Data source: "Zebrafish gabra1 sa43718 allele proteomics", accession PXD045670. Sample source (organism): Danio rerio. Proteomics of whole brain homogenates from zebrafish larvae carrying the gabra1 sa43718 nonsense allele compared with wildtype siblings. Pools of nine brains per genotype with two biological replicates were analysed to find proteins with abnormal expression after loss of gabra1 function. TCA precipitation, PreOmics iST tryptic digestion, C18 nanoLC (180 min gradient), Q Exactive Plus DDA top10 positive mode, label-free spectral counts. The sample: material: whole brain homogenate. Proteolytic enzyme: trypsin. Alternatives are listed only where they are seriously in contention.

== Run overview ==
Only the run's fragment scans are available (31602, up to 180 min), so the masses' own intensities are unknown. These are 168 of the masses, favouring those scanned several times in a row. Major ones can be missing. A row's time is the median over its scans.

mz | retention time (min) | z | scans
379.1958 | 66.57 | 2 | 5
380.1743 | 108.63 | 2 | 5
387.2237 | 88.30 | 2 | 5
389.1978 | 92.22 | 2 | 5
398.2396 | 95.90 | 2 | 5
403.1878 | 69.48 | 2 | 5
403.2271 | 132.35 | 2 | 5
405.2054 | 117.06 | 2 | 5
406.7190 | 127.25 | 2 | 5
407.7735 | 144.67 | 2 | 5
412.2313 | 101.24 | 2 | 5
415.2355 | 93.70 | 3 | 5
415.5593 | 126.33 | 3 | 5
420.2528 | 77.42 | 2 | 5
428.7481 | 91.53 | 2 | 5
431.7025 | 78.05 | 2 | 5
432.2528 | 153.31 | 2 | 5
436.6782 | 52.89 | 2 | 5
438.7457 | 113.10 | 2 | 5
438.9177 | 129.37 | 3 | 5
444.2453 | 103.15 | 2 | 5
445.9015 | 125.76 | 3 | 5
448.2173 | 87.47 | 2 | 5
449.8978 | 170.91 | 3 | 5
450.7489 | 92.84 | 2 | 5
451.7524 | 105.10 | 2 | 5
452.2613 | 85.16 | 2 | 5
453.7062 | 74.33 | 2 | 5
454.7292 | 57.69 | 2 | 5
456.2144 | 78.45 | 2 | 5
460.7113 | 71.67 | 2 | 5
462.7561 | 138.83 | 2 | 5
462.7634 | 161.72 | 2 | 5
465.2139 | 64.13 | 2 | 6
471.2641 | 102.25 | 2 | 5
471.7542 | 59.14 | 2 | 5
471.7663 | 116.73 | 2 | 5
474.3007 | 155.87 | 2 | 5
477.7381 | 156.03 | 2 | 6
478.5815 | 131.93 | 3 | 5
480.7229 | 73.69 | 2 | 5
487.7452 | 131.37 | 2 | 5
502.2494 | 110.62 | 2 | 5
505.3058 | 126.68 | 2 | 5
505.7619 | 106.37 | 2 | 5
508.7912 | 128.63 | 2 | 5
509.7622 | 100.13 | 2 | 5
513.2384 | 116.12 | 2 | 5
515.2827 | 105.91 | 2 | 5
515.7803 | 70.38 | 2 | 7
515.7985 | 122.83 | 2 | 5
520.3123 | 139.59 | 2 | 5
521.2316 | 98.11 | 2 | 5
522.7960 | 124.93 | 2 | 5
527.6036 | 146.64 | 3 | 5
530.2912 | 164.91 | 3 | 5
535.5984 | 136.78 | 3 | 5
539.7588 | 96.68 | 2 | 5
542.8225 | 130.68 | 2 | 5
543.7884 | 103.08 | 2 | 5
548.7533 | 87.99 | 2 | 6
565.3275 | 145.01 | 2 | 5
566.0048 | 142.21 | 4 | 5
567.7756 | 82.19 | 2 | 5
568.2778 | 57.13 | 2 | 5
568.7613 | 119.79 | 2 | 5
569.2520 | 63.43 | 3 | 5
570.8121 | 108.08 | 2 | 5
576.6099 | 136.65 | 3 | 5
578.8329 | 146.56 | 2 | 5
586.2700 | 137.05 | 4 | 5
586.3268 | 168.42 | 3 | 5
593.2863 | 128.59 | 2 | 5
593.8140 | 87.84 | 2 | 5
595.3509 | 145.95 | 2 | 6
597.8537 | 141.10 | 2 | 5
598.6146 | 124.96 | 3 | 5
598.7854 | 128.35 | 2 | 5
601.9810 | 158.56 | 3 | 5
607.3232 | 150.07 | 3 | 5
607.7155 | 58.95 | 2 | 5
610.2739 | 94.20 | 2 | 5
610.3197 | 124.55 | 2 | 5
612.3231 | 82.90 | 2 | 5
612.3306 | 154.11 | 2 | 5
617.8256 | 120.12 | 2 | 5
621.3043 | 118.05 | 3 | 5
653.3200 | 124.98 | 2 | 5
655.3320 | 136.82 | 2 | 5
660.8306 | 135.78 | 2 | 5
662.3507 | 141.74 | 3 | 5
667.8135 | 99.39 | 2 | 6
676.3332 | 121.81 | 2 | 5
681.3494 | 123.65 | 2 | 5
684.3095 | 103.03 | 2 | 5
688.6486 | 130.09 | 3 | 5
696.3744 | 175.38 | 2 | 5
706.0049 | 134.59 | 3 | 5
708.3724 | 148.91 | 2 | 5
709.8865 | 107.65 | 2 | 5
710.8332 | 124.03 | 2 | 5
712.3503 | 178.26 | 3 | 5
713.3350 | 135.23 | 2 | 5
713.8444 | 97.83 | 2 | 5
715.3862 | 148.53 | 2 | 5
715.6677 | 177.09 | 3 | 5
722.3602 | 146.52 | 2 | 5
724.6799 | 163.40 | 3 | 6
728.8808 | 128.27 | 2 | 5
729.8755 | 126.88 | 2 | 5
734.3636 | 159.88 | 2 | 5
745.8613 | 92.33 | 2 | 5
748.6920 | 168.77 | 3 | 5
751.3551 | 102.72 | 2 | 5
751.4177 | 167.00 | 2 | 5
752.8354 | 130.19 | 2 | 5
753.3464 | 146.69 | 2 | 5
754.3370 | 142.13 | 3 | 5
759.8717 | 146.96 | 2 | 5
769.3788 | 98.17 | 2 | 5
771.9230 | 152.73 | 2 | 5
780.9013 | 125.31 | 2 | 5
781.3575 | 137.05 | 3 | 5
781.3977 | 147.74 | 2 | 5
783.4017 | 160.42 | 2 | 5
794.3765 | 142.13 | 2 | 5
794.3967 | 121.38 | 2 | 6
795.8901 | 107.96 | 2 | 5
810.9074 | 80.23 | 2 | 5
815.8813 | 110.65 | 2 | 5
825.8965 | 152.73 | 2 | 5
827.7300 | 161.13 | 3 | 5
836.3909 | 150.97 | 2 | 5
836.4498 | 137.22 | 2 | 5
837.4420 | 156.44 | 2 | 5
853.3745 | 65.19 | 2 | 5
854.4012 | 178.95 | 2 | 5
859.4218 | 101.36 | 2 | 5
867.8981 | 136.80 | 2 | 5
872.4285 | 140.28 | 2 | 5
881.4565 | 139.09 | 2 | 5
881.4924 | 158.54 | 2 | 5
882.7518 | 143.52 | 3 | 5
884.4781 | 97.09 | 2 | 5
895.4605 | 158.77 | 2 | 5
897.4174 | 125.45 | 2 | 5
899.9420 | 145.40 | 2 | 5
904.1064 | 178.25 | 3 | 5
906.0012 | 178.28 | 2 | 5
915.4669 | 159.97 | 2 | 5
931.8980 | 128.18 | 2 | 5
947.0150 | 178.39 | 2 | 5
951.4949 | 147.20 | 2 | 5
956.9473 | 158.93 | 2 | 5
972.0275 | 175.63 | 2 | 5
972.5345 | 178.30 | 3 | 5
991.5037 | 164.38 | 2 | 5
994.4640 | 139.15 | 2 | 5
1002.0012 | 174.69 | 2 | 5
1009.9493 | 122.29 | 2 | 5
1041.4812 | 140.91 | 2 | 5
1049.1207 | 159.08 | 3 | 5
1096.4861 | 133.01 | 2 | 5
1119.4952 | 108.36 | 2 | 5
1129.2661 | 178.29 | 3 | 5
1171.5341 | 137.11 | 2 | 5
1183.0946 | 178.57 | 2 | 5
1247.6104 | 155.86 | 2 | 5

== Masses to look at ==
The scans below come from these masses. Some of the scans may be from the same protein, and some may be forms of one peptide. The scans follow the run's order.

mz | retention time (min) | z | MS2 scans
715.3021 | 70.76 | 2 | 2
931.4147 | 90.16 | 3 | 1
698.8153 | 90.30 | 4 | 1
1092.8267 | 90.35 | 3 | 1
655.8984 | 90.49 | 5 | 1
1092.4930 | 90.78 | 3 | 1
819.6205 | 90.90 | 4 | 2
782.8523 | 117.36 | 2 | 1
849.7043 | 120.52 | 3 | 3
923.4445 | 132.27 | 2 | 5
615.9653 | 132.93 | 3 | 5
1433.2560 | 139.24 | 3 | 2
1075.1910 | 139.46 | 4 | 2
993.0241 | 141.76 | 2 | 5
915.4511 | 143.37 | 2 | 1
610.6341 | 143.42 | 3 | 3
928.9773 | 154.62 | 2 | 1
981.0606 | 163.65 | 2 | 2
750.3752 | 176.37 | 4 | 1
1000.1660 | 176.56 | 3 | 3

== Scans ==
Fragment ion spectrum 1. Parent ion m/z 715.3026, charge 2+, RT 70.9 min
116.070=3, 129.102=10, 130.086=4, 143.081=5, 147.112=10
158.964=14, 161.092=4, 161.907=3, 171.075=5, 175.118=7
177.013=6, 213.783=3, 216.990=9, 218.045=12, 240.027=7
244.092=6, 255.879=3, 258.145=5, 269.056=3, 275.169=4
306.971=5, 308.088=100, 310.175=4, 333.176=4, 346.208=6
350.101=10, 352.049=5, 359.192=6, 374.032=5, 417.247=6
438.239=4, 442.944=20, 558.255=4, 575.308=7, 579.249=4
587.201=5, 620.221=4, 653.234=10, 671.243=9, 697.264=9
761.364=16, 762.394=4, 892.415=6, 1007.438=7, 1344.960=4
Fragment assignments: y1-H2O at 129.102 | y1-NH3 at 130.086 | y1 at 147.112 | a2 at 161.092 | b2-H2O at 171.075 | GEG internal at 244.092 | y2-NH3 at 258.145 | y2 at 275.169 | y3 at 346.208 | SM(ox)D internal at 350.101 | y4 at 417.247 | y6 at 575.308 | y8 at 761.364 | y9 at 892.415 | y10 at 1007.438
Putative peptide: STSM(ox)DMGEGTAAQK (very strong)
Source protein: Enolase-phosphatase E1 (si:ch211-137a8.4, X1WH50)

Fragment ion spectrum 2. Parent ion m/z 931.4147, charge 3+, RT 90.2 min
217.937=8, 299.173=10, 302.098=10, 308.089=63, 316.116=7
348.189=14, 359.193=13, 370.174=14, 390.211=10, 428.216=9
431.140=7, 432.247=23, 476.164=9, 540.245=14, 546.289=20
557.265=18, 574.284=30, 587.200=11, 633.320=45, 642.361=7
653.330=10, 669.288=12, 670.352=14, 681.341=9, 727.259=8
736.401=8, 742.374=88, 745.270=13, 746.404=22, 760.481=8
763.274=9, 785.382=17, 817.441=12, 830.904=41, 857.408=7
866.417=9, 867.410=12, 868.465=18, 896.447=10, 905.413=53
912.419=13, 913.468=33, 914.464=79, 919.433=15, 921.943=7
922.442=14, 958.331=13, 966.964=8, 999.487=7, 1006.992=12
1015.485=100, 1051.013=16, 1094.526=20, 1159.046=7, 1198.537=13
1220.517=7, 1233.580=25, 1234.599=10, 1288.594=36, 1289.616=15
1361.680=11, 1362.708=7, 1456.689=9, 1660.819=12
Fragment assignments: DGE internal at 302.098 | GEE internal at 316.116 | y4 at 348.189 | PSGQ internal at 370.174 | PSDK internal at 428.216 | DGEE internal at 431.140 | b5 at 476.164 | y6-NH3 at 557.265 | y6 at 574.284 | b6-H2O at 587.200 | y14++ at 681.341 | y8 at 742.374 | b8-H2O at 745.270 | b8 at 763.274 | y17++ at 830.904 | y9 at 857.408 | y20++ at 966.964 | y11 at 999.487 | y21++ at 1015.485 | y22++ at 1051.013 | y23++ at 1094.526 | y24++ at 1159.046 | y13 at 1233.580 | y14 at 1361.680 | y17 at 1660.819
Putative peptide: SSDGEESAPSGQPSDKPHAADPAPESGGK (strong)
Source protein: Enolase-phosphatase E1 (si:ch211-137a8.4, X1WH50)

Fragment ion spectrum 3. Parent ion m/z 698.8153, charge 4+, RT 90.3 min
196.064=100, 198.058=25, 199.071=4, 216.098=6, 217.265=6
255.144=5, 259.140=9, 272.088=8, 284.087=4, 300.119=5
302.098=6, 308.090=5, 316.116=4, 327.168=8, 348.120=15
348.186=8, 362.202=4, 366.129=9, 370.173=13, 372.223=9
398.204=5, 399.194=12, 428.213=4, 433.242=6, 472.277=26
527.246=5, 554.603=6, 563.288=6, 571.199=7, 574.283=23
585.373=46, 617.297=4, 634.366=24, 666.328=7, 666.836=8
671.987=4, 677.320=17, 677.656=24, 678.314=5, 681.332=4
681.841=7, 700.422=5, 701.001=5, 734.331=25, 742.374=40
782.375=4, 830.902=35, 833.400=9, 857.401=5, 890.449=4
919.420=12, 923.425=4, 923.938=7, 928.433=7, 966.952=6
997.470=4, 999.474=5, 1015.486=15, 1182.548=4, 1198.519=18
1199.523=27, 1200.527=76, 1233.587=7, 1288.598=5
The same neutral mass as scan 2, in a different charge state and at about the same time. The peaks in common include that scan's y8, y9, y11, y13, y14++, y17++, y20++ and y21++.
Fragment assignments: b3-H2O at 272.088 | DGE-H2O internal at 284.087 | PSD internal at 300.119 | DGE internal at 302.098 | GEE internal at 316.116 | y4 at 348.186 | PSGQ internal at 370.173 | PSDK internal at 428.213 | y6 at 574.283 | y13++ at 617.297 | y21+++ at 677.320 | y21+++ isotope at 677.656 | y14++ at 681.332 | y22+++ at 701.001 | y8 at 742.374 | y16++ at 782.375 | y17++ at 830.902 | y9 at 857.401 | y19++ at 923.425 | y10 at 928.433 | y20++ at 966.952 | y11 at 999.474 | y21++ at 1015.486 | y13 at 1233.587
Putative peptide: SSDGEESAPSGQPSDKPHAADPAPESGGK (very strong)
Source protein: Enolase-phosphatase E1 (si:ch211-137a8.4, X1WH50)

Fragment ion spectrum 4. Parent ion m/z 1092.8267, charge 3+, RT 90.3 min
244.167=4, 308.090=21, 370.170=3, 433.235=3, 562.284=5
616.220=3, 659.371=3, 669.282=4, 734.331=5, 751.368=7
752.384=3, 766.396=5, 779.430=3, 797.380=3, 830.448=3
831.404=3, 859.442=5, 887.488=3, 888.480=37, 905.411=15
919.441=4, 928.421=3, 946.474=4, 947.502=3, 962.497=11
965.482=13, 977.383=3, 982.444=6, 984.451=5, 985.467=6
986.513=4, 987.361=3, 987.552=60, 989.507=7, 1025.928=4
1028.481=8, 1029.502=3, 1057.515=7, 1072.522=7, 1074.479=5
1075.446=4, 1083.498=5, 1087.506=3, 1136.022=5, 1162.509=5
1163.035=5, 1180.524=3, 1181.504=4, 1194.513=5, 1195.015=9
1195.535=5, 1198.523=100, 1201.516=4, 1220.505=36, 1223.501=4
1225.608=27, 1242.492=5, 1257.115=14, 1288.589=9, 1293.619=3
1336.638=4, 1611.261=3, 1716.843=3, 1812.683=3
Fragment assignments: y2 at 244.167 | b21++ at 1025.928 | y10 at 1057.515 | y21++ at 1072.522 | b22++ at 1074.479 | y12 at 1225.608 | y25++ at 1257.115 | y17 at 1716.843
Putative peptide: SSDGEESAPSGQPSDKPHAADPAPESGGKEEPK via the M+1 peak (weak)
Source protein: Enolase-phosphatase E1 (si:ch211-137a8.4, X1WH50), if the peptide is right

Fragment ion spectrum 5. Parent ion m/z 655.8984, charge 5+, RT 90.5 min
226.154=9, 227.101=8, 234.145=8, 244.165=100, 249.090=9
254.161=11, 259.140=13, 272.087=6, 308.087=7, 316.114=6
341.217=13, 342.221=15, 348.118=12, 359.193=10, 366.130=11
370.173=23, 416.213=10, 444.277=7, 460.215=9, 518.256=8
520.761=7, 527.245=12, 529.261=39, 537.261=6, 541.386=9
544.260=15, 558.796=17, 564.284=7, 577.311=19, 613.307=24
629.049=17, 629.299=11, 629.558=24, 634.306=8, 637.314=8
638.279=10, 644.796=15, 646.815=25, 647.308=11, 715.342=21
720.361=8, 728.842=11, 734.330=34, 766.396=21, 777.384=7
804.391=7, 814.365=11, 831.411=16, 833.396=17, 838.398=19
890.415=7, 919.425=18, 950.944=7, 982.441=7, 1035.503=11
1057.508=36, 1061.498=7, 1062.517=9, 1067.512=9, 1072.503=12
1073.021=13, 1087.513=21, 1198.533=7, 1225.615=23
Compared with scan 3, this peptide measures about 483.22 Da heavier. Moved by the same mass, divided by the ion's charge: scan 3's y4 to 831.411 (y8 here), y6 to 1057.508 (y10 here), y8 to 1225.615 (y12 here), y17++ to 1072.503 (y21++ here), y21+++ to 838.398 (y25+++ here).
Fragment assignments: y2-H2O at 226.154 | y2 at 244.165 | b3-H2O at 272.087 | GEE internal at 316.114 | PSGQ internal at 370.173 | y8++ at 416.213 | y10++ at 529.261 | y12++ at 613.307 | y21+++ at 715.342 | y8 at 831.411 | y25+++ at 838.398 | y10 at 1057.508 | y21++ at 1072.503 | y12 at 1225.615
Putative peptide: SSDGEESAPSGQPSDKPHAADPAPESGGKEEPK (weak)
Source protein: Enolase-phosphatase E1 (si:ch211-137a8.4, X1WH50), if the peptide is right

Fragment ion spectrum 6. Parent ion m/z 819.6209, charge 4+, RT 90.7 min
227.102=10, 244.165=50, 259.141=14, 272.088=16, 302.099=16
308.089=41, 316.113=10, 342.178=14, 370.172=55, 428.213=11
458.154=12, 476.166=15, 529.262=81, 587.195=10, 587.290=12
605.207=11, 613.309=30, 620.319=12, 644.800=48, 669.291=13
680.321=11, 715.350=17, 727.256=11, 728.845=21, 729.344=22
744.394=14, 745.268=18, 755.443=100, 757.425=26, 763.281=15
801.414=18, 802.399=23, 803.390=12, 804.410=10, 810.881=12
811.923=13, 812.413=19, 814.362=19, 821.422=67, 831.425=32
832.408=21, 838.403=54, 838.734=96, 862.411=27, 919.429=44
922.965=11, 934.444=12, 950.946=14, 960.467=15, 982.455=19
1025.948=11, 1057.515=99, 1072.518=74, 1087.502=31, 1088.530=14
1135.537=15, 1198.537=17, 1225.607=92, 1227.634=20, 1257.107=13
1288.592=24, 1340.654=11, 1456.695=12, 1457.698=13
Relative to scan 3, this peptide measures about 483.22 Da heavier. Moved by the same mass, divided by the ion's charge: that scan's y4 to 831.425 (y8 here), y6 to 1057.515 (y10 here), y8 to 1225.607 (y12 here), y14++ to 922.965 (y18++ here), y17++ to 1072.518 (y21++ here).
Fragment assignments: PE internal at 227.102 | y2 at 244.165 | b3-H2O at 272.088 | DGE internal at 302.099 | GEE internal at 316.113 | PSGQ internal at 370.172 | PSDK internal at 428.213 | b5-H2O at 458.154 | b5 at 476.166 | y10++ at 529.262 | b6-H2O at 587.195 | b6 at 605.207 | y12++ at 613.309 | y21+++ at 715.350 | y7 at 744.394 | b8-H2O at 745.268 | b8 at 763.281 | y8 at 831.425 | y25+++ at 838.403 | y25+++ isotope at 838.734 | y18++ at 922.965 | y9 at 960.467 | b21++ at 1025.948 | y10 at 1057.515 | y21++ at 1072.518 | y12 at 1225.607 | y25++ at 1257.107 | y13 at 1340.654
Putative peptide: SSDGEESAPSGQPSDKPHAADPAPESGGKEEPK (strong)
Source protein: Enolase-phosphatase E1 (si:ch211-137a8.4, X1WH50)

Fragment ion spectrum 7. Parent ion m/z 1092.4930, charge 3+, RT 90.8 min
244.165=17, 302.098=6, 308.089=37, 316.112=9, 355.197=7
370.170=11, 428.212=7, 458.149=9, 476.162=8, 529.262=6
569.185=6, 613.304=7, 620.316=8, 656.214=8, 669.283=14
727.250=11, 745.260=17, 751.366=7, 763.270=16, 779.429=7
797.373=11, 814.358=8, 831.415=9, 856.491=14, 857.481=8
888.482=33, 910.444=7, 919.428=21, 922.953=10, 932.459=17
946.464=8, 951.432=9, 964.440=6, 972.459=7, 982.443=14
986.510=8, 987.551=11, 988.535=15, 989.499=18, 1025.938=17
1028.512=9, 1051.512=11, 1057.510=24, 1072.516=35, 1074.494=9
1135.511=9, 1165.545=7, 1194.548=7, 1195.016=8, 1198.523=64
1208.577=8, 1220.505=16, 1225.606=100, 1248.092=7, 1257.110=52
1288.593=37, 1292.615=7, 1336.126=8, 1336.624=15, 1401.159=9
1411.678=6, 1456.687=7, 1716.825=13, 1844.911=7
The same neutral mass as scan 6, in a different charge state and at about the same time. Shared peaks include that scan's y8, y10, y10++, y12, y12++, y18++, y21++ and y25++.
Fragment assignments: y2 at 244.165 | DGE internal at 302.098 | GEE internal at 316.112 | y3-H2O at 355.197 | PSGQ internal at 370.170 | PSDK internal at 428.212 | b5-H2O at 458.149 | b5 at 476.162 | y10++ at 529.262 | y12++ at 613.304 | b8-H2O at 745.260 | b8 at 763.270 | y8 at 831.415 | y18++ at 922.953 | b21++ at 1025.938 | y10 at 1057.510 | y21++ at 1072.516 | y24++ at 1208.577 | y12 at 1225.606 | y25-H2O++ at 1248.092 | y25++ at 1257.110 | y26++ at 1292.615 | y27++ at 1336.126 | y27++ isotope at 1336.624 | y14 at 1411.678 | y29-NH3++ at 1456.687 | y17 at 1716.825 | y18 at 1844.911
Putative peptide: SSDGEESAPSGQPSDKPHAADPAPESGGKEEPK (strong)
Source protein: Enolase-phosphatase E1 (si:ch211-137a8.4, X1WH50)

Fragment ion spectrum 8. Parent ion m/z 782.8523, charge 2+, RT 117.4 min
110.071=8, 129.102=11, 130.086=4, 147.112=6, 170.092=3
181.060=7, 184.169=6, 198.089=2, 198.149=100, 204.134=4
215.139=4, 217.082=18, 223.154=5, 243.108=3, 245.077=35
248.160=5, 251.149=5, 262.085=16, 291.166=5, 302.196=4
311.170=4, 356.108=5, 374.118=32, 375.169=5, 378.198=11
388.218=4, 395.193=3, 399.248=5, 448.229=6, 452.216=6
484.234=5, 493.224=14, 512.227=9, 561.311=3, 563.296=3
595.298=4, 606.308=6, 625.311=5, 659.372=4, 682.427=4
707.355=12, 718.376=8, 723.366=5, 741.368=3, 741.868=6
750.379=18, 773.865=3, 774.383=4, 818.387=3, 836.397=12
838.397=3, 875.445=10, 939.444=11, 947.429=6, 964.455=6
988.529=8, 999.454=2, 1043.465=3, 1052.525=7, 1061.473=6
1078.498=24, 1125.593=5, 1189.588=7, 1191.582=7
Fragment assignments: y1-H2O at 129.102 | y1-NH3 at 130.086 | y1 at 147.112 | y2 at 204.134 | a2 at 217.082 | b2 at 245.077 | y3 at 291.166 | b3-H2O at 356.108 | b3 at 374.118 | y4 at 378.198 | y5 at 493.224 | y6 at 606.308 | y7 at 707.355 | y8-H2O at 818.387 | y8 at 836.397 | y9-NH3 at 947.429 | y9 at 964.455 | y10-NH3 at 1061.473 | y10 at 1078.498 | y11 at 1191.582
Putative peptide: DEEINQETIDSSGK (very strong)
Source protein: Enolase-phosphatase E1 (si:ch211-137a8.4, X1WH50)
Probably mixed in: NM(ox)LHITDTGIGM(ox)TK [z=2] - y2 at 248.160 | b2 at 262.085 | b3 at 375.169 | y3 at 395.193 | y4 at 452.216 | b4 at 512.227 | b5 at 625.311 | y7 at 723.366 | y8 at 838.397 | y9 at 939.444 | b9 at 999.454 | y10 at 1052.525 | y11 at 1189.588

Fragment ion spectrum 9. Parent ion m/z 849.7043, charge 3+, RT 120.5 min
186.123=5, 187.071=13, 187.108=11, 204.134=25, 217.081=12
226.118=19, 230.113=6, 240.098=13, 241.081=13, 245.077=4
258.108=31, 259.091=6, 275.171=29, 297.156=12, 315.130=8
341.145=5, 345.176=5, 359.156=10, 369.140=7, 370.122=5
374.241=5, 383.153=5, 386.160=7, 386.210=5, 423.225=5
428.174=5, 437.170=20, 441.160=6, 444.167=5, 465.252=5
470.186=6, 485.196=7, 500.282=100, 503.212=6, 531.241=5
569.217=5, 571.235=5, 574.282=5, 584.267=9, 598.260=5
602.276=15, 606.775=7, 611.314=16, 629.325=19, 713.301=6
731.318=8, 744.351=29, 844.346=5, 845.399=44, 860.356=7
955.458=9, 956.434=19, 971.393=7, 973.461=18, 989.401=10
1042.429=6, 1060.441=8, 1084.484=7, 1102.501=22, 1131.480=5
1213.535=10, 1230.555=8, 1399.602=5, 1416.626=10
Fragment assignments: y2-H2O at 186.123 | AD internal at 187.071 | y2-NH3 at 187.108 | y2 at 204.134 | DT internal at 217.081 | PQ internal at 226.118 | a3 at 230.113 | b3-H2O at 240.098 | EE-H2O internal at 241.081 | DE internal at 245.077 | b3 at 258.108 | EE internal at 259.091 | y3 at 275.171 | PQA internal at 297.156 | GEQ internal at 315.130 | b4-H2O at 341.145 | TSGV internal at 345.176 | b4 at 359.156 | b5-H2O at 428.174 | DEPQ internal at 470.186 | b6-H2O at 485.196 | y5 at 500.282 | b6 at 503.212 | a7 at 574.282 | b7-H2O at 584.267 | b7 at 602.276 | y11-H2O++ at 606.775 | y6-H2O at 611.314 | y6 at 629.325 | b8 at 731.318 | y7 at 744.351 | y8 at 845.399 | b9 at 860.356 | y9-NH3 at 956.434 | b10-H2O at 971.393 | y9 at 973.461 | b10 at 989.401 | b11-H2O at 1042.429 | b11 at 1060.441 | y10-H2O at 1084.484 | y10 at 1102.501 | b12 at 1131.480 | y11-NH3 at 1213.535 | y11 at 1230.555 | y13-NH3 at 1399.602 | y13 at 1416.626
Putative peptide: AADTSGVEEEAAGEQEQTDEPQAGK (very strong)
Source protein: Enolase-phosphatase E1 (si:ch211-137a8.4, X1WH50)

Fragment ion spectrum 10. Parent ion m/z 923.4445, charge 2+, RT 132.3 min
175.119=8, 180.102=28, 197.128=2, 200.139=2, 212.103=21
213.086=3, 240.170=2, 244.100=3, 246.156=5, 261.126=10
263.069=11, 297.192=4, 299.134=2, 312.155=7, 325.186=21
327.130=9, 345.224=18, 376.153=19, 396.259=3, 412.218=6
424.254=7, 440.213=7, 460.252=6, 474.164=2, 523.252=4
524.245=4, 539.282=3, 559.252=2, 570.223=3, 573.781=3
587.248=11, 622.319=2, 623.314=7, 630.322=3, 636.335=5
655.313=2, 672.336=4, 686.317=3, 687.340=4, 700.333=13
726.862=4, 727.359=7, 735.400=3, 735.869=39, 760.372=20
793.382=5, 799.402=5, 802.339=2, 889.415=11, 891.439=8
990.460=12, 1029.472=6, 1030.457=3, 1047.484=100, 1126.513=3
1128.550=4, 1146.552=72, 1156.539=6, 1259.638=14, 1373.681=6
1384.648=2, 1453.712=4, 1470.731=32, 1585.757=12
Fragment assignments: y1 at 175.119 | b2-CH4SO at 197.128 | PN internal at 212.103 | DP internal at 213.086 | y2 at 246.156 | b2 at 261.126 | M(ox)D internal at 263.069 | b3-CH4SO at 312.155 | PNI internal at 325.186 | DPN internal at 327.130 | y3 at 345.224 | b3 at 376.153 | PNIV internal at 424.254 | DPNI internal at 440.213 | y4 at 460.252 | M(ox)DPN internal at 474.164 | b5-CH4SO at 523.252 | y9++ at 524.245 | a5 at 559.252 | b5-NH3 at 570.223 | y10++ at 573.781 | b5 at 587.248 | y5 at 623.314 | y11++ at 630.322 | b6-CH4SO at 636.335 | a6 at 672.336 | y12++ at 687.340 | b6 at 700.333 | y13-H2O++ at 726.862 | y13-NH3++ at 727.359 | b7-CH4SO at 735.400 | y13++ at 735.869 | y6 at 760.372 | y14++ at 793.382 | b7 at 799.402 | y7 at 889.415 | precursor-CH4SO++ at 891.439 | y8 at 990.460 | y9-H2O at 1029.472 | y9-NH3 at 1030.457 | y9 at 1047.484 | y10-H2O at 1128.550 | y10 at 1146.552 | y11 at 1259.638 | y12 at 1373.681 | y13-NH3 at 1453.712 | y13 at 1470.731 | y14 at 1585.757
Putative peptide: IM(ox)DPNIVGTEHYDVAR (very strong)
Source protein: ATP synthase subunit beta (atp5f1b, A8WGC6)

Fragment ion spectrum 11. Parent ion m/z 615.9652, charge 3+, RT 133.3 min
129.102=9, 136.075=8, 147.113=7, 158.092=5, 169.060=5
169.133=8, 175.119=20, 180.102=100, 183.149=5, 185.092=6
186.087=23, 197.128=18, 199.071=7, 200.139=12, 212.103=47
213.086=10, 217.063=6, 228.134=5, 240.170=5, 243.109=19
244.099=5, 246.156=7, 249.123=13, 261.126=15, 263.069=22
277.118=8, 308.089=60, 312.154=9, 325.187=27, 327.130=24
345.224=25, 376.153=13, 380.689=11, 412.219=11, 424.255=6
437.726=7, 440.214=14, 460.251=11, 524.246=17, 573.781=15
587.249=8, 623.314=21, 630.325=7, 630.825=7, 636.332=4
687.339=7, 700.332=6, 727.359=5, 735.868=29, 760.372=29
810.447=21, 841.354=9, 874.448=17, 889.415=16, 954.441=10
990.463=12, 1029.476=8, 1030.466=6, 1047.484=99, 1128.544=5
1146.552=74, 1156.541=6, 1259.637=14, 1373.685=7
Same neutral mass as scan 10, at another charge. Shared peaks include scan 10's y9++, y10, y10++, y11, y11++, y12, y12++ and y13++.
Fragment assignments: immonium Y at 136.075 | y1-NH3 at 158.092 | y1 at 175.119 | DP-CO internal at 185.092 | b2-CH4SO at 197.128 | NI-CO internal at 200.139 | PN internal at 212.103 | DP internal at 213.086 | NI internal at 228.134 | y2 at 246.156 | b2 at 261.126 | M(ox)D internal at 263.069 | b3-CH4SO at 312.154 | PNI internal at 325.187 | DPN internal at 327.130 | y3 at 345.224 | b3 at 376.153 | y6++ at 380.689 | PNIV internal at 424.255 | DPNI internal at 440.214 | y4 at 460.251 | y9++ at 524.246 | y10++ at 573.781 | b5 at 587.249 | y5 at 623.314 | y11++ at 630.325 | y11++ isotope at 630.825 | b6-CH4SO at 636.332 | y12++ at 687.339 | b6 at 700.332 | y13-NH3++ at 727.359 | y13++ at 735.868 | y6 at 760.372 | y7 at 889.415 | y8 at 990.463 | y9-H2O at 1029.476 | y9-NH3 at 1030.466 | y9 at 1047.484 | y10-H2O at 1128.544 | y10 at 1146.552 | y11 at 1259.637 | y12 at 1373.685
Putative peptide: IM(ox)DPNIVGTEHYDVAR (very strong)
Source protein: ATP synthase subunit beta (atp5f1b, A8WGC6)

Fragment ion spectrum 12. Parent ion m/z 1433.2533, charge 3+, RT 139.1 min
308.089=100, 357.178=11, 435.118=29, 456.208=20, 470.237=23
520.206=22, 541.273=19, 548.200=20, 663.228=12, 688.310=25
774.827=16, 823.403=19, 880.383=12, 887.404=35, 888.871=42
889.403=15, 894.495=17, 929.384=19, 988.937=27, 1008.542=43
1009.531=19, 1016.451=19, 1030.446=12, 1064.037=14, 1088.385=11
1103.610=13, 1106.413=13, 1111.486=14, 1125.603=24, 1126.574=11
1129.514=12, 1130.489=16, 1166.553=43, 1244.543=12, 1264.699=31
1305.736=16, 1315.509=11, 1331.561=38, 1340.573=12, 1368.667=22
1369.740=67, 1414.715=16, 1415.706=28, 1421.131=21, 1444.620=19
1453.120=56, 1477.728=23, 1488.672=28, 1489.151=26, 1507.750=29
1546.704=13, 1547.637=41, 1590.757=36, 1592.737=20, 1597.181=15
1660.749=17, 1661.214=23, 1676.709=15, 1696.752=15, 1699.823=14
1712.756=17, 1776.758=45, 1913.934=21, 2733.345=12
Fragment assignments: b4 at 435.118 | PQTE internal at 456.208 | y4 at 470.237 | a5 at 520.206 | y5 at 541.273 | b5 at 548.200 | b6 at 663.228 | y6 at 688.310 | y8-CH4SO at 823.403 | y8 at 887.404 | y16++ at 888.871 | y18++ at 988.937 | y9 at 1016.451 | b11-H2O at 1088.385 | y10 at 1130.489 | y11 at 1244.543 | y12 at 1331.561 | y24++ at 1340.573 | y26-CH4SO++ at 1421.131 | y26-NH3++ at 1444.620 | y26++ at 1453.120 | y14 at 1547.637 | y16-CH4SO at 1712.756 | y16 at 1776.758
Putative peptide: DM(ox)DGLDDEAGATDAPQTESEEQTVTQSESNNEAQM(ox)AGEHK (strong)
Source protein: Enolase-phosphatase E1 (si:ch211-137a8.4, X1WH50)

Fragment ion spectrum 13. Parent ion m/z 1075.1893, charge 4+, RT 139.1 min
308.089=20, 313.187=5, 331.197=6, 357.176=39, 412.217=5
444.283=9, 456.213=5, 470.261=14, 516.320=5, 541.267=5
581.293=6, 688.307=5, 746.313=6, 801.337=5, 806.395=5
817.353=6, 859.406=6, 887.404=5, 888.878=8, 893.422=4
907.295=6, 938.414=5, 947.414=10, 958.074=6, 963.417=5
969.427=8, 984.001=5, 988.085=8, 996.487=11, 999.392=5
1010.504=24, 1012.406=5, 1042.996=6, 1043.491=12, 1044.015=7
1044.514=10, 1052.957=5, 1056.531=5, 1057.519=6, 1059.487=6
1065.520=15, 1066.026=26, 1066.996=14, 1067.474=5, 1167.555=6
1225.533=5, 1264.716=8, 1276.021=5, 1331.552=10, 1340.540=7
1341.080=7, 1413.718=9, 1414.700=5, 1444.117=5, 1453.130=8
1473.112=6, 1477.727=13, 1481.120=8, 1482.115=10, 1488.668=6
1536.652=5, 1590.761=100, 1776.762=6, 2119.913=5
Same neutral mass as scan 12, in a different charge state and at about the same time. Shared peaks include that scan's y5, y6, y8, y12, y16, y16++ and y26++.
Fragment assignments: y5 at 541.267 | y6 at 688.307 | y22+++ at 817.353 | y8 at 887.404 | y16++ at 888.878 | b8 at 907.295 | y17++ at 938.414 | y19++ at 1052.957 | y22++ at 1225.533 | y12 at 1331.552 | y26-H2O++ at 1444.117 | y26++ at 1453.130 | y27++ at 1488.668 | y16 at 1776.762
Putative peptide: DM(ox)DGLDDEAGATDAPQTESEEQTVTQSESNNEAQM(ox)AGEHK (strong)
Source protein: Enolase-phosphatase E1 (si:ch211-137a8.4, X1WH50)

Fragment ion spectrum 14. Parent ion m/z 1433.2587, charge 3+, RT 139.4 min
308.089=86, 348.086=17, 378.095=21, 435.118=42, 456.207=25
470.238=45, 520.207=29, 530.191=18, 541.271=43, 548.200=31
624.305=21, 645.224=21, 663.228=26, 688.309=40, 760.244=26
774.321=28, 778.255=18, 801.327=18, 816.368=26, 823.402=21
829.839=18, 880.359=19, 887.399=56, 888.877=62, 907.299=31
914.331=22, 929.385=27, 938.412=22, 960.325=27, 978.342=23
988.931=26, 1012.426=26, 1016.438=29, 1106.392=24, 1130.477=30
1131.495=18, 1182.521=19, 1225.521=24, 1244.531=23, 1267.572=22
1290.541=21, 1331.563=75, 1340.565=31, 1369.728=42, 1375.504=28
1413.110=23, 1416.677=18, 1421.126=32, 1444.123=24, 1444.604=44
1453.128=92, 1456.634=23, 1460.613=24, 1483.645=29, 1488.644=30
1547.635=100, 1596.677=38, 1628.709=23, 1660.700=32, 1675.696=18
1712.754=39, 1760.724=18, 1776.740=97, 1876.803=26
Same precursor as scan 12 and at about the same time. The peaks in common include scan 12's y11, y12, y14, y16, y16++, y18++, y24++ and y26++.
Fragment assignments: b3 at 378.095 | b4 at 435.118 | PQTE internal at 456.207 | y4 at 470.238 | a5 at 520.207 | b5-H2O at 530.191 | y5 at 541.271 | b5 at 548.200 | y6-CH4SO at 624.305 | b6-H2O at 645.224 | b6 at 663.228 | y6 at 688.309 | b7-H2O at 760.244 | y14++ at 774.321 | b7 at 778.255 | y7 at 816.368 | y8-CH4SO at 823.402 | y15-NH3++ at 829.839 | y16-NH3++ at 880.359 | y8 at 887.399 | y16++ at 888.877 | b8 at 907.299 | b9-CH4SO at 914.331 | y17++ at 938.412 | b9-H2O at 960.325 | b9 at 978.342 | y18++ at 988.931 | y9 at 1016.438 | b11 at 1106.392 | y10 at 1130.477 | y22++ at 1225.521 | y11 at 1244.531 | y12-CH4SO at 1267.572 | y12 at 1331.563 | y24++ at 1340.565 | b14-H2O at 1375.504 | y26-CH4SO++ at 1421.126 | y26-H2O++ at 1444.123 | y26-NH3++ at 1444.604 | y26++ at 1453.128 | y27-CH4SO++ at 1456.634 | y13 at 1460.613 | y14-CH4SO at 1483.645 | y27++ at 1488.644 | y14 at 1547.635 | y29++ at 1596.677 | y31-CH4SO++ at 1628.709 | y31++ at 1660.700 | y15 at 1675.696 | y16-CH4SO at 1712.754 | y33++ at 1760.724 | y16 at 1776.740
Putative peptide: DM(ox)DGLDDEAGATDAPQTESEEQTVTQSESNNEAQM(ox)AGEHK (very strong)
Source protein: Enolase-phosphatase E1 (si:ch211-137a8.4, X1WH50)

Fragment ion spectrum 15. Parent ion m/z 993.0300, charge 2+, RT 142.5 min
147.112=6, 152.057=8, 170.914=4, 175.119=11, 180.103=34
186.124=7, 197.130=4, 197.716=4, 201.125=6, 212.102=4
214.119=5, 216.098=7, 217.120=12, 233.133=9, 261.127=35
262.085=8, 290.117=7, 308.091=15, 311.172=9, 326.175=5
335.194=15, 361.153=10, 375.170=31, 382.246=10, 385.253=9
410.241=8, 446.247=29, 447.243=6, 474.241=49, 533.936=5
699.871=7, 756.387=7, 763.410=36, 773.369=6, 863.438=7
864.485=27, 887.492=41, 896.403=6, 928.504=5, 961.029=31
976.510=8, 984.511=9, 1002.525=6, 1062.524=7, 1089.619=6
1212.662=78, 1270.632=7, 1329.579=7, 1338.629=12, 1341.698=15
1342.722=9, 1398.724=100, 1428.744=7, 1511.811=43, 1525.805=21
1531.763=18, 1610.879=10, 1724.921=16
Fragment assignments: y1 at 147.112 | NV-CO internal at 186.124 | b2-CH4SO at 197.130 | IS internal at 201.125 | NV internal at 214.119 | a2 at 233.133 | b2 at 261.127 | M(ox)N internal at 262.085 | b3-CH4SO at 311.172 | y3 at 335.194 | M(ox)NV internal at 361.153 | b3 at 375.170 | b4-CH4SO at 410.241 | a4 at 446.247 | b4 at 474.241 | y13++ at 699.871 | y8 at 887.492 | precursor-CH4SO++ at 961.029 | precursor-NH3++ at 984.511 | y9 at 1002.525 | y11 at 1212.662 | y12 at 1341.698 | y13 at 1398.724 | y14 at 1511.811 | y15 at 1610.879 | y16 at 1724.921
Putative peptide: IM(ox)NVIGEPIDERGPISTK (strong)
Source protein: ATP synthase subunit beta (atp5f1b, A8WGC6)

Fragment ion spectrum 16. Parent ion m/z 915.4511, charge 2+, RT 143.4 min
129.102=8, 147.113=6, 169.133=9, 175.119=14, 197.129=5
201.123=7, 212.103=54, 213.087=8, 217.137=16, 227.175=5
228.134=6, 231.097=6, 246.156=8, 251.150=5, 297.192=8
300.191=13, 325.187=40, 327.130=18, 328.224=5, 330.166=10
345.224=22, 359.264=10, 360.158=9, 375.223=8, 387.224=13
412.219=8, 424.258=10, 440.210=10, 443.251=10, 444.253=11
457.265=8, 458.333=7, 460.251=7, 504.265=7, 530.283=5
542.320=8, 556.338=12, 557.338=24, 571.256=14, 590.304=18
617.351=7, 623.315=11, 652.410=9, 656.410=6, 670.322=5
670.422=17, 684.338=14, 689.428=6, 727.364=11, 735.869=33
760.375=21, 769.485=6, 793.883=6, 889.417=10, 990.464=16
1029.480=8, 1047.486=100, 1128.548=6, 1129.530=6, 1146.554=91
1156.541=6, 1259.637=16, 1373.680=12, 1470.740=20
Against scan 11, this peptide measures about 15.99 Da lighter. Recurring here: scan 11's y6, y7, y8, y9, y10, y11, y12 and y13++. Shifted by that mass: that scan's b3 to 360.158, b5 to 571.256, b6 to 684.338.
Fragment assignments: y1 at 175.119 | PN internal at 212.103 | DP internal at 213.087 | a2 at 217.137 | NI internal at 228.134 | TE internal at 231.097 | y2 at 246.156 | PNI internal at 325.187 | DPN internal at 327.130 | y3 at 345.224 | b3 at 360.158 | PNIV internal at 424.258 | y4 at 460.251 | b5 at 571.256 | y5 at 623.315 | b6 at 684.338 | y13-NH3++ at 727.364 | y13++ at 735.869 | y6 at 760.375 | y7 at 889.417 | y8 at 990.464 | y9-H2O at 1029.480 | y9 at 1047.486 | y10-H2O at 1128.548 | y10-NH3 at 1129.530 | y10 at 1146.554 | y11 at 1259.637 | y12 at 1373.680 | y13 at 1470.740
Putative peptide: IMDPNIVGTEHYDVAR (very strong)
Source protein: ATP synthase subunit beta (atp5f1b, A8WGC6)

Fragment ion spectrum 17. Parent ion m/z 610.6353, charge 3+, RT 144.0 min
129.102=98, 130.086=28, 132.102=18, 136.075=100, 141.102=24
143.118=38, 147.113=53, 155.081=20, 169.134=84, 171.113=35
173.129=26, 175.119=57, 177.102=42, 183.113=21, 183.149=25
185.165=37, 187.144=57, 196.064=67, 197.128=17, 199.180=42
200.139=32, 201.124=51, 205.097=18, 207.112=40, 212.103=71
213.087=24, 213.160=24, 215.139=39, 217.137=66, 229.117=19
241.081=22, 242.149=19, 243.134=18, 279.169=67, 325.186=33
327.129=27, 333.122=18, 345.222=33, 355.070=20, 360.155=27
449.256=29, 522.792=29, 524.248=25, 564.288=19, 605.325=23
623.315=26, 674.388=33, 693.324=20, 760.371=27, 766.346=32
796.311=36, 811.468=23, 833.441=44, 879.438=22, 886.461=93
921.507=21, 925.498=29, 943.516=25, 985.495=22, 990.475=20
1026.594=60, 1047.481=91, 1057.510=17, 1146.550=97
Same neutral mass as scan 16, in a different charge state. The peaks in common include scan 16's b3, y1, y3, y5, y6, y8, y9 and y10.
Fragment assignments: immonium Y at 136.075 | y1 at 175.119 | a2 at 217.137 | PNI internal at 325.186 | DPN internal at 327.129 | y3 at 345.222 | b3 at 360.155 | y9++ at 524.248 | y5 at 623.315 | y6 at 760.371 | y8 at 990.475 | y9 at 1047.481 | y10 at 1146.550
Putative peptide: IMDPNIVGTEHYDVAR (very strong)
Source protein: ATP synthase subunit beta (atp5f1b, A8WGC6)

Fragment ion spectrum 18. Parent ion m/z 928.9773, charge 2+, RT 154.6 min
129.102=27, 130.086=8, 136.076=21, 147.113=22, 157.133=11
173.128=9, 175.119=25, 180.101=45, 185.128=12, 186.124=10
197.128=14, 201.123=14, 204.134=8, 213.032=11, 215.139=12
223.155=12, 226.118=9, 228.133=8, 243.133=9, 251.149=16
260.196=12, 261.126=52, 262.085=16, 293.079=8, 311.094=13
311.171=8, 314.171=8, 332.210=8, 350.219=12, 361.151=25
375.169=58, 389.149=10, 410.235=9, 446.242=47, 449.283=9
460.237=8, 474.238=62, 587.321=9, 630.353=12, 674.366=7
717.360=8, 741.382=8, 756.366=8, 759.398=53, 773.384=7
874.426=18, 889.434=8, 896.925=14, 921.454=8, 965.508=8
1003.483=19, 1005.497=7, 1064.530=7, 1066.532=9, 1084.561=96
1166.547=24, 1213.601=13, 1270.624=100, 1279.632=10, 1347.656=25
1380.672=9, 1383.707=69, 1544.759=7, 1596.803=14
Relative to scan 15, this peptide measures about 128.11 Da lighter. Recurring here: scan 15's b2, b3 and b4. Shifted by that mass: that scan's y8 to 759.398 (y7 here), y9 to 874.426 (y8 here), y11 to 1084.561 (y10 here), y12 to 1213.601 (y11 here), y13 to 1270.624 (y12 here).
Fragment assignments: IS-CO internal at 173.128 | b2-CH4SO at 197.128 | IS internal at 201.123 | b2 at 261.126 | M(ox)N internal at 262.085 | b3-CH4SO at 311.171 | M(ox)NV internal at 361.151 | b3 at 375.169 | a4 at 446.242 | b4 at 474.238 | b5 at 587.321 | y6 at 630.353 | y7-H2O at 741.382 | b7-NH3 at 756.366 | y7 at 759.398 | b7 at 773.384 | y8 at 874.426 | b9-H2O at 965.508 | y10 at 1084.561 | y11 at 1213.601 | y12 at 1270.624 | y15 at 1596.803
Putative peptide: IM(ox)NVIGEPIDERGPIST (very strong)
Source protein: ATP synthase subunit beta (atp5f1b, A8WGC6)

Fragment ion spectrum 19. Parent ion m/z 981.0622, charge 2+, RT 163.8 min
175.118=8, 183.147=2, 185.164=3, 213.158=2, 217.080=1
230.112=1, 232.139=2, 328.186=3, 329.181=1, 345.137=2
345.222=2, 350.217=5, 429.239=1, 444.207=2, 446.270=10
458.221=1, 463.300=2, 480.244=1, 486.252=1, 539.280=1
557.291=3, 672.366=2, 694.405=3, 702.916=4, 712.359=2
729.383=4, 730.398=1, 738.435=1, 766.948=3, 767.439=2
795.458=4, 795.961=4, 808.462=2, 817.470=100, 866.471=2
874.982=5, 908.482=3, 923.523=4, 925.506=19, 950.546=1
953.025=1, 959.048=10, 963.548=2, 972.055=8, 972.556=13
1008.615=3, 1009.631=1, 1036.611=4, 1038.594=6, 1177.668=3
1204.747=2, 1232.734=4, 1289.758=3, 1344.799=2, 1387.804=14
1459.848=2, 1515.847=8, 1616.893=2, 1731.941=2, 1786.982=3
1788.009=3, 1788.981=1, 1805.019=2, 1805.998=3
Fragment assignments: y1 at 175.118 | a2 at 185.164 | b2 at 213.158 | DT internal at 217.080 | TGA internal at 230.112 | y2 at 232.139 | b3 at 328.186 | DTGA internal at 345.137 | y3 at 345.222 | b4 at 429.239 | y4 at 446.270 | PVGPE internal at 480.244 | b5 at 486.252 | b6-H2O at 539.280 | b6 at 557.291 | y6 at 672.366 | y13-NH3++ at 694.405 | y13++ at 702.916 | y7-NH3 at 712.359 | y7 at 729.383 | y14++ at 738.435 | y15++ at 766.948 | y16-H2O++ at 808.462 | y16++ at 817.470 | y17-NH3++ at 866.471 | y17++ at 874.982 | y9-NH3 at 908.482 | b9 at 923.523 | y9 at 925.506 | precursor-H2O++ at 972.055 | precursor-NH3++ at 972.556 | a10 at 1008.615 | b10 at 1036.611 | y10 at 1038.594 | y11-NH3 at 1177.668 | b12 at 1232.734 | b13 at 1289.758 | y13-NH3 at 1387.804 | b15 at 1515.847 | b16 at 1616.893 | y17-NH3 at 1731.941 | b18 at 1786.982
Putative peptide: VLDTGAPIRIPVGPETLGR (very strong)
Source protein: ATP synthase subunit beta (atp5f1b, A8WGC6)

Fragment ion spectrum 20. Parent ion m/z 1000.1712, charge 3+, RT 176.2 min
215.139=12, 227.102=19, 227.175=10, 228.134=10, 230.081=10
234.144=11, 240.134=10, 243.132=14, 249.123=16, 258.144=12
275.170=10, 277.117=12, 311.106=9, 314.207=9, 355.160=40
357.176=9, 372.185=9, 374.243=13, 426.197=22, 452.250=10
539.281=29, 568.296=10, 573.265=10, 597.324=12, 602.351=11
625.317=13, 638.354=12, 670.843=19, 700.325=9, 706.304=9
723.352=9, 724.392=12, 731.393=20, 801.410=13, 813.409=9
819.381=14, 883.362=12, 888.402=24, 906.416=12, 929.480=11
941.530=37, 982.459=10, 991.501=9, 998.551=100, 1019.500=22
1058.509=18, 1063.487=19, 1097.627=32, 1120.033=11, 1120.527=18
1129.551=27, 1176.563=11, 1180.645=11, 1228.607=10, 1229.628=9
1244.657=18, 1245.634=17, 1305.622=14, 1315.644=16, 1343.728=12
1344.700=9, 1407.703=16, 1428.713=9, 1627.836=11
Fragment assignments: LGG internal at 228.134 | y2-NH3 at 258.144 | y2 at 275.170 | b3 at 314.207 | PEQ internal at 355.160 | LGGE internal at 357.176 | y3 at 374.243 | PEQA internal at 426.197 | b6-H2O at 539.281 | PIEEV internal at 568.296 | PEQAF internal at 573.265 | y5 at 602.351 | y6 at 731.393 | y14++ at 813.409 | b9-H2O at 888.402 | b9 at 906.416 | y8 at 941.530 | y9 at 998.551 | b10 at 1019.500 | y10 at 1097.627 | y11 at 1244.657 | y23-H2O++ at 1305.622 | y12-CH4SO at 1343.728 | y12 at 1407.703
Putative peptide: SILGGEYDALPEQAFYM(ox)VGPIEEVVQK (strong)
Source protein: ATP synthase subunit beta (atp5f1b, A8WGC6)

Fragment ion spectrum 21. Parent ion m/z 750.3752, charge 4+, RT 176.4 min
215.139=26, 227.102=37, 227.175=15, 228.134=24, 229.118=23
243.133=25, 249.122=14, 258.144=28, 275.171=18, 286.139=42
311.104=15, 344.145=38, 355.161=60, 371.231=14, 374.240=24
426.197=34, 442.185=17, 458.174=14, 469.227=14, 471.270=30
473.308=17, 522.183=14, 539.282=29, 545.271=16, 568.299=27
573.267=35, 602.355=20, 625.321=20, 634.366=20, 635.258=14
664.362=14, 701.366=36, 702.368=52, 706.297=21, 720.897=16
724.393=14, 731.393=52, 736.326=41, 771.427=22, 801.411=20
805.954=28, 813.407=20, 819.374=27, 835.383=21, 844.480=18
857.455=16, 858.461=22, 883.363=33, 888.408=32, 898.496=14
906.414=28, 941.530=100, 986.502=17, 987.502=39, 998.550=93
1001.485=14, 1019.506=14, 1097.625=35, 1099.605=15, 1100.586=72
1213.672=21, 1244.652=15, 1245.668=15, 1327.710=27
The same neutral mass as scan 20, at another charge and at about the same time. Shared peaks include that scan's y3, y5, y6, y8, y9, y10, y11 and y14++.
Fragment assignments: LGG internal at 228.134 | y2-NH3 at 258.144 | y2 at 275.171 | PEQ internal at 355.161 | b4 at 371.231 | y3 at 374.240 | PEQA internal at 426.197 | FYM(ox) internal at 458.174 | PIEE internal at 469.227 | y8++ at 471.270 | y4 at 473.308 | b6-H2O at 539.282 | PIEEV internal at 568.299 | PEQAF internal at 573.267 | y5 at 602.355 | y6 at 731.393 | PEQAFY internal at 736.326 | y14++ at 813.407 | b8 at 835.383 | y7 at 844.480 | b9-H2O at 888.408 | b9 at 906.414 | y8 at 941.530 | y9 at 998.550 | b10-H2O at 1001.485 | b10 at 1019.506 | y10 at 1097.625 | y11 at 1244.652
Putative peptide: SILGGEYDALPEQAFYM(ox)VGPIEEVVQK (very strong)
Source protein: ATP synthase subunit beta (atp5f1b, A8WGC6)

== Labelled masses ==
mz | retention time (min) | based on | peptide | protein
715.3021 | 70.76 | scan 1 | STSM(ox)DMGEGTAAQK | si:ch211-137a8.4
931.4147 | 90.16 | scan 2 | SSDGEESAPSGQPSDKPHAADPAPESGGK | si:ch211-137a8.4
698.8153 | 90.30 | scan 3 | SSDGEESAPSGQPSDKPHAADPAPESGGK | si:ch211-137a8.4
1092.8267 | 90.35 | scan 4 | SSDGEESAPSGQPSDKPHAADPAPESGGKEEPK via the M+1 peak (uncertain) | si:ch211-137a8.4, if the peptide is right
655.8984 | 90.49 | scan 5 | SSDGEESAPSGQPSDKPHAADPAPESGGKEEPK (uncertain) | si:ch211-137a8.4, if the peptide is right
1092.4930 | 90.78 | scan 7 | SSDGEESAPSGQPSDKPHAADPAPESGGKEEPK | si:ch211-137a8.4
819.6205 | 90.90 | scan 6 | SSDGEESAPSGQPSDKPHAADPAPESGGKEEPK | si:ch211-137a8.4
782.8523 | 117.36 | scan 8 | DEEINQETIDSSGK | si:ch211-137a8.4
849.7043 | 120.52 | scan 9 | AADTSGVEEEAAGEQEQTDEPQAGK | si:ch211-137a8.4
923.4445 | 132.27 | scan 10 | IM(ox)DPNIVGTEHYDVAR | atp5f1b
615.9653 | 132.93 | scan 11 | IM(ox)DPNIVGTEHYDVAR | atp5f1b
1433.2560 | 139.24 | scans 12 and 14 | DM(ox)DGLDDEAGATDAPQTESEEQTVTQSESNNEAQM(ox)AGEHK | si:ch211-137a8.4
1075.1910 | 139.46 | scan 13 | DM(ox)DGLDDEAGATDAPQTESEEQTVTQSESNNEAQM(ox)AGEHK | si:ch211-137a8.4
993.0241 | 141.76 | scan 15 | IM(ox)NVIGEPIDERGPISTK | atp5f1b
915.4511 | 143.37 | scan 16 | IMDPNIVGTEHYDVAR | atp5f1b
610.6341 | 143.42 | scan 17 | IMDPNIVGTEHYDVAR | atp5f1b
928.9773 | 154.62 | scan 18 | IM(ox)NVIGEPIDERGPIST | atp5f1b
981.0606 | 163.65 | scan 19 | VLDTGAPIRIPVGPETLGR | atp5f1b
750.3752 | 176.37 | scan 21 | SILGGEYDALPEQAFYM(ox)VGPIEEVVQK | atp5f1b
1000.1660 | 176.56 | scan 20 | SILGGEYDALPEQAFYM(ox)VGPIEEVVQK | atp5f1b

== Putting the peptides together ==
- Scans 1, 2, 3, 6, 7, 8, 9, 12, 13 and 14: 6 peptides of Enolase-phosphatase E1 (si:ch211-137a8.4, X1WH50). These scans cover residues 398-422, 451-464, 476-548 and 578-591 of its 622 residues. Scans 4 and 5 may belong here too.
- Scans 10, 11, 15, 16, 17, 18, 19, 20 and 21: 5 peptides of ATP synthase subunit beta (atp5f1b, A8WGC6). These scans cover residues 114-150, 396-411 and 482-508 of its 517 residues.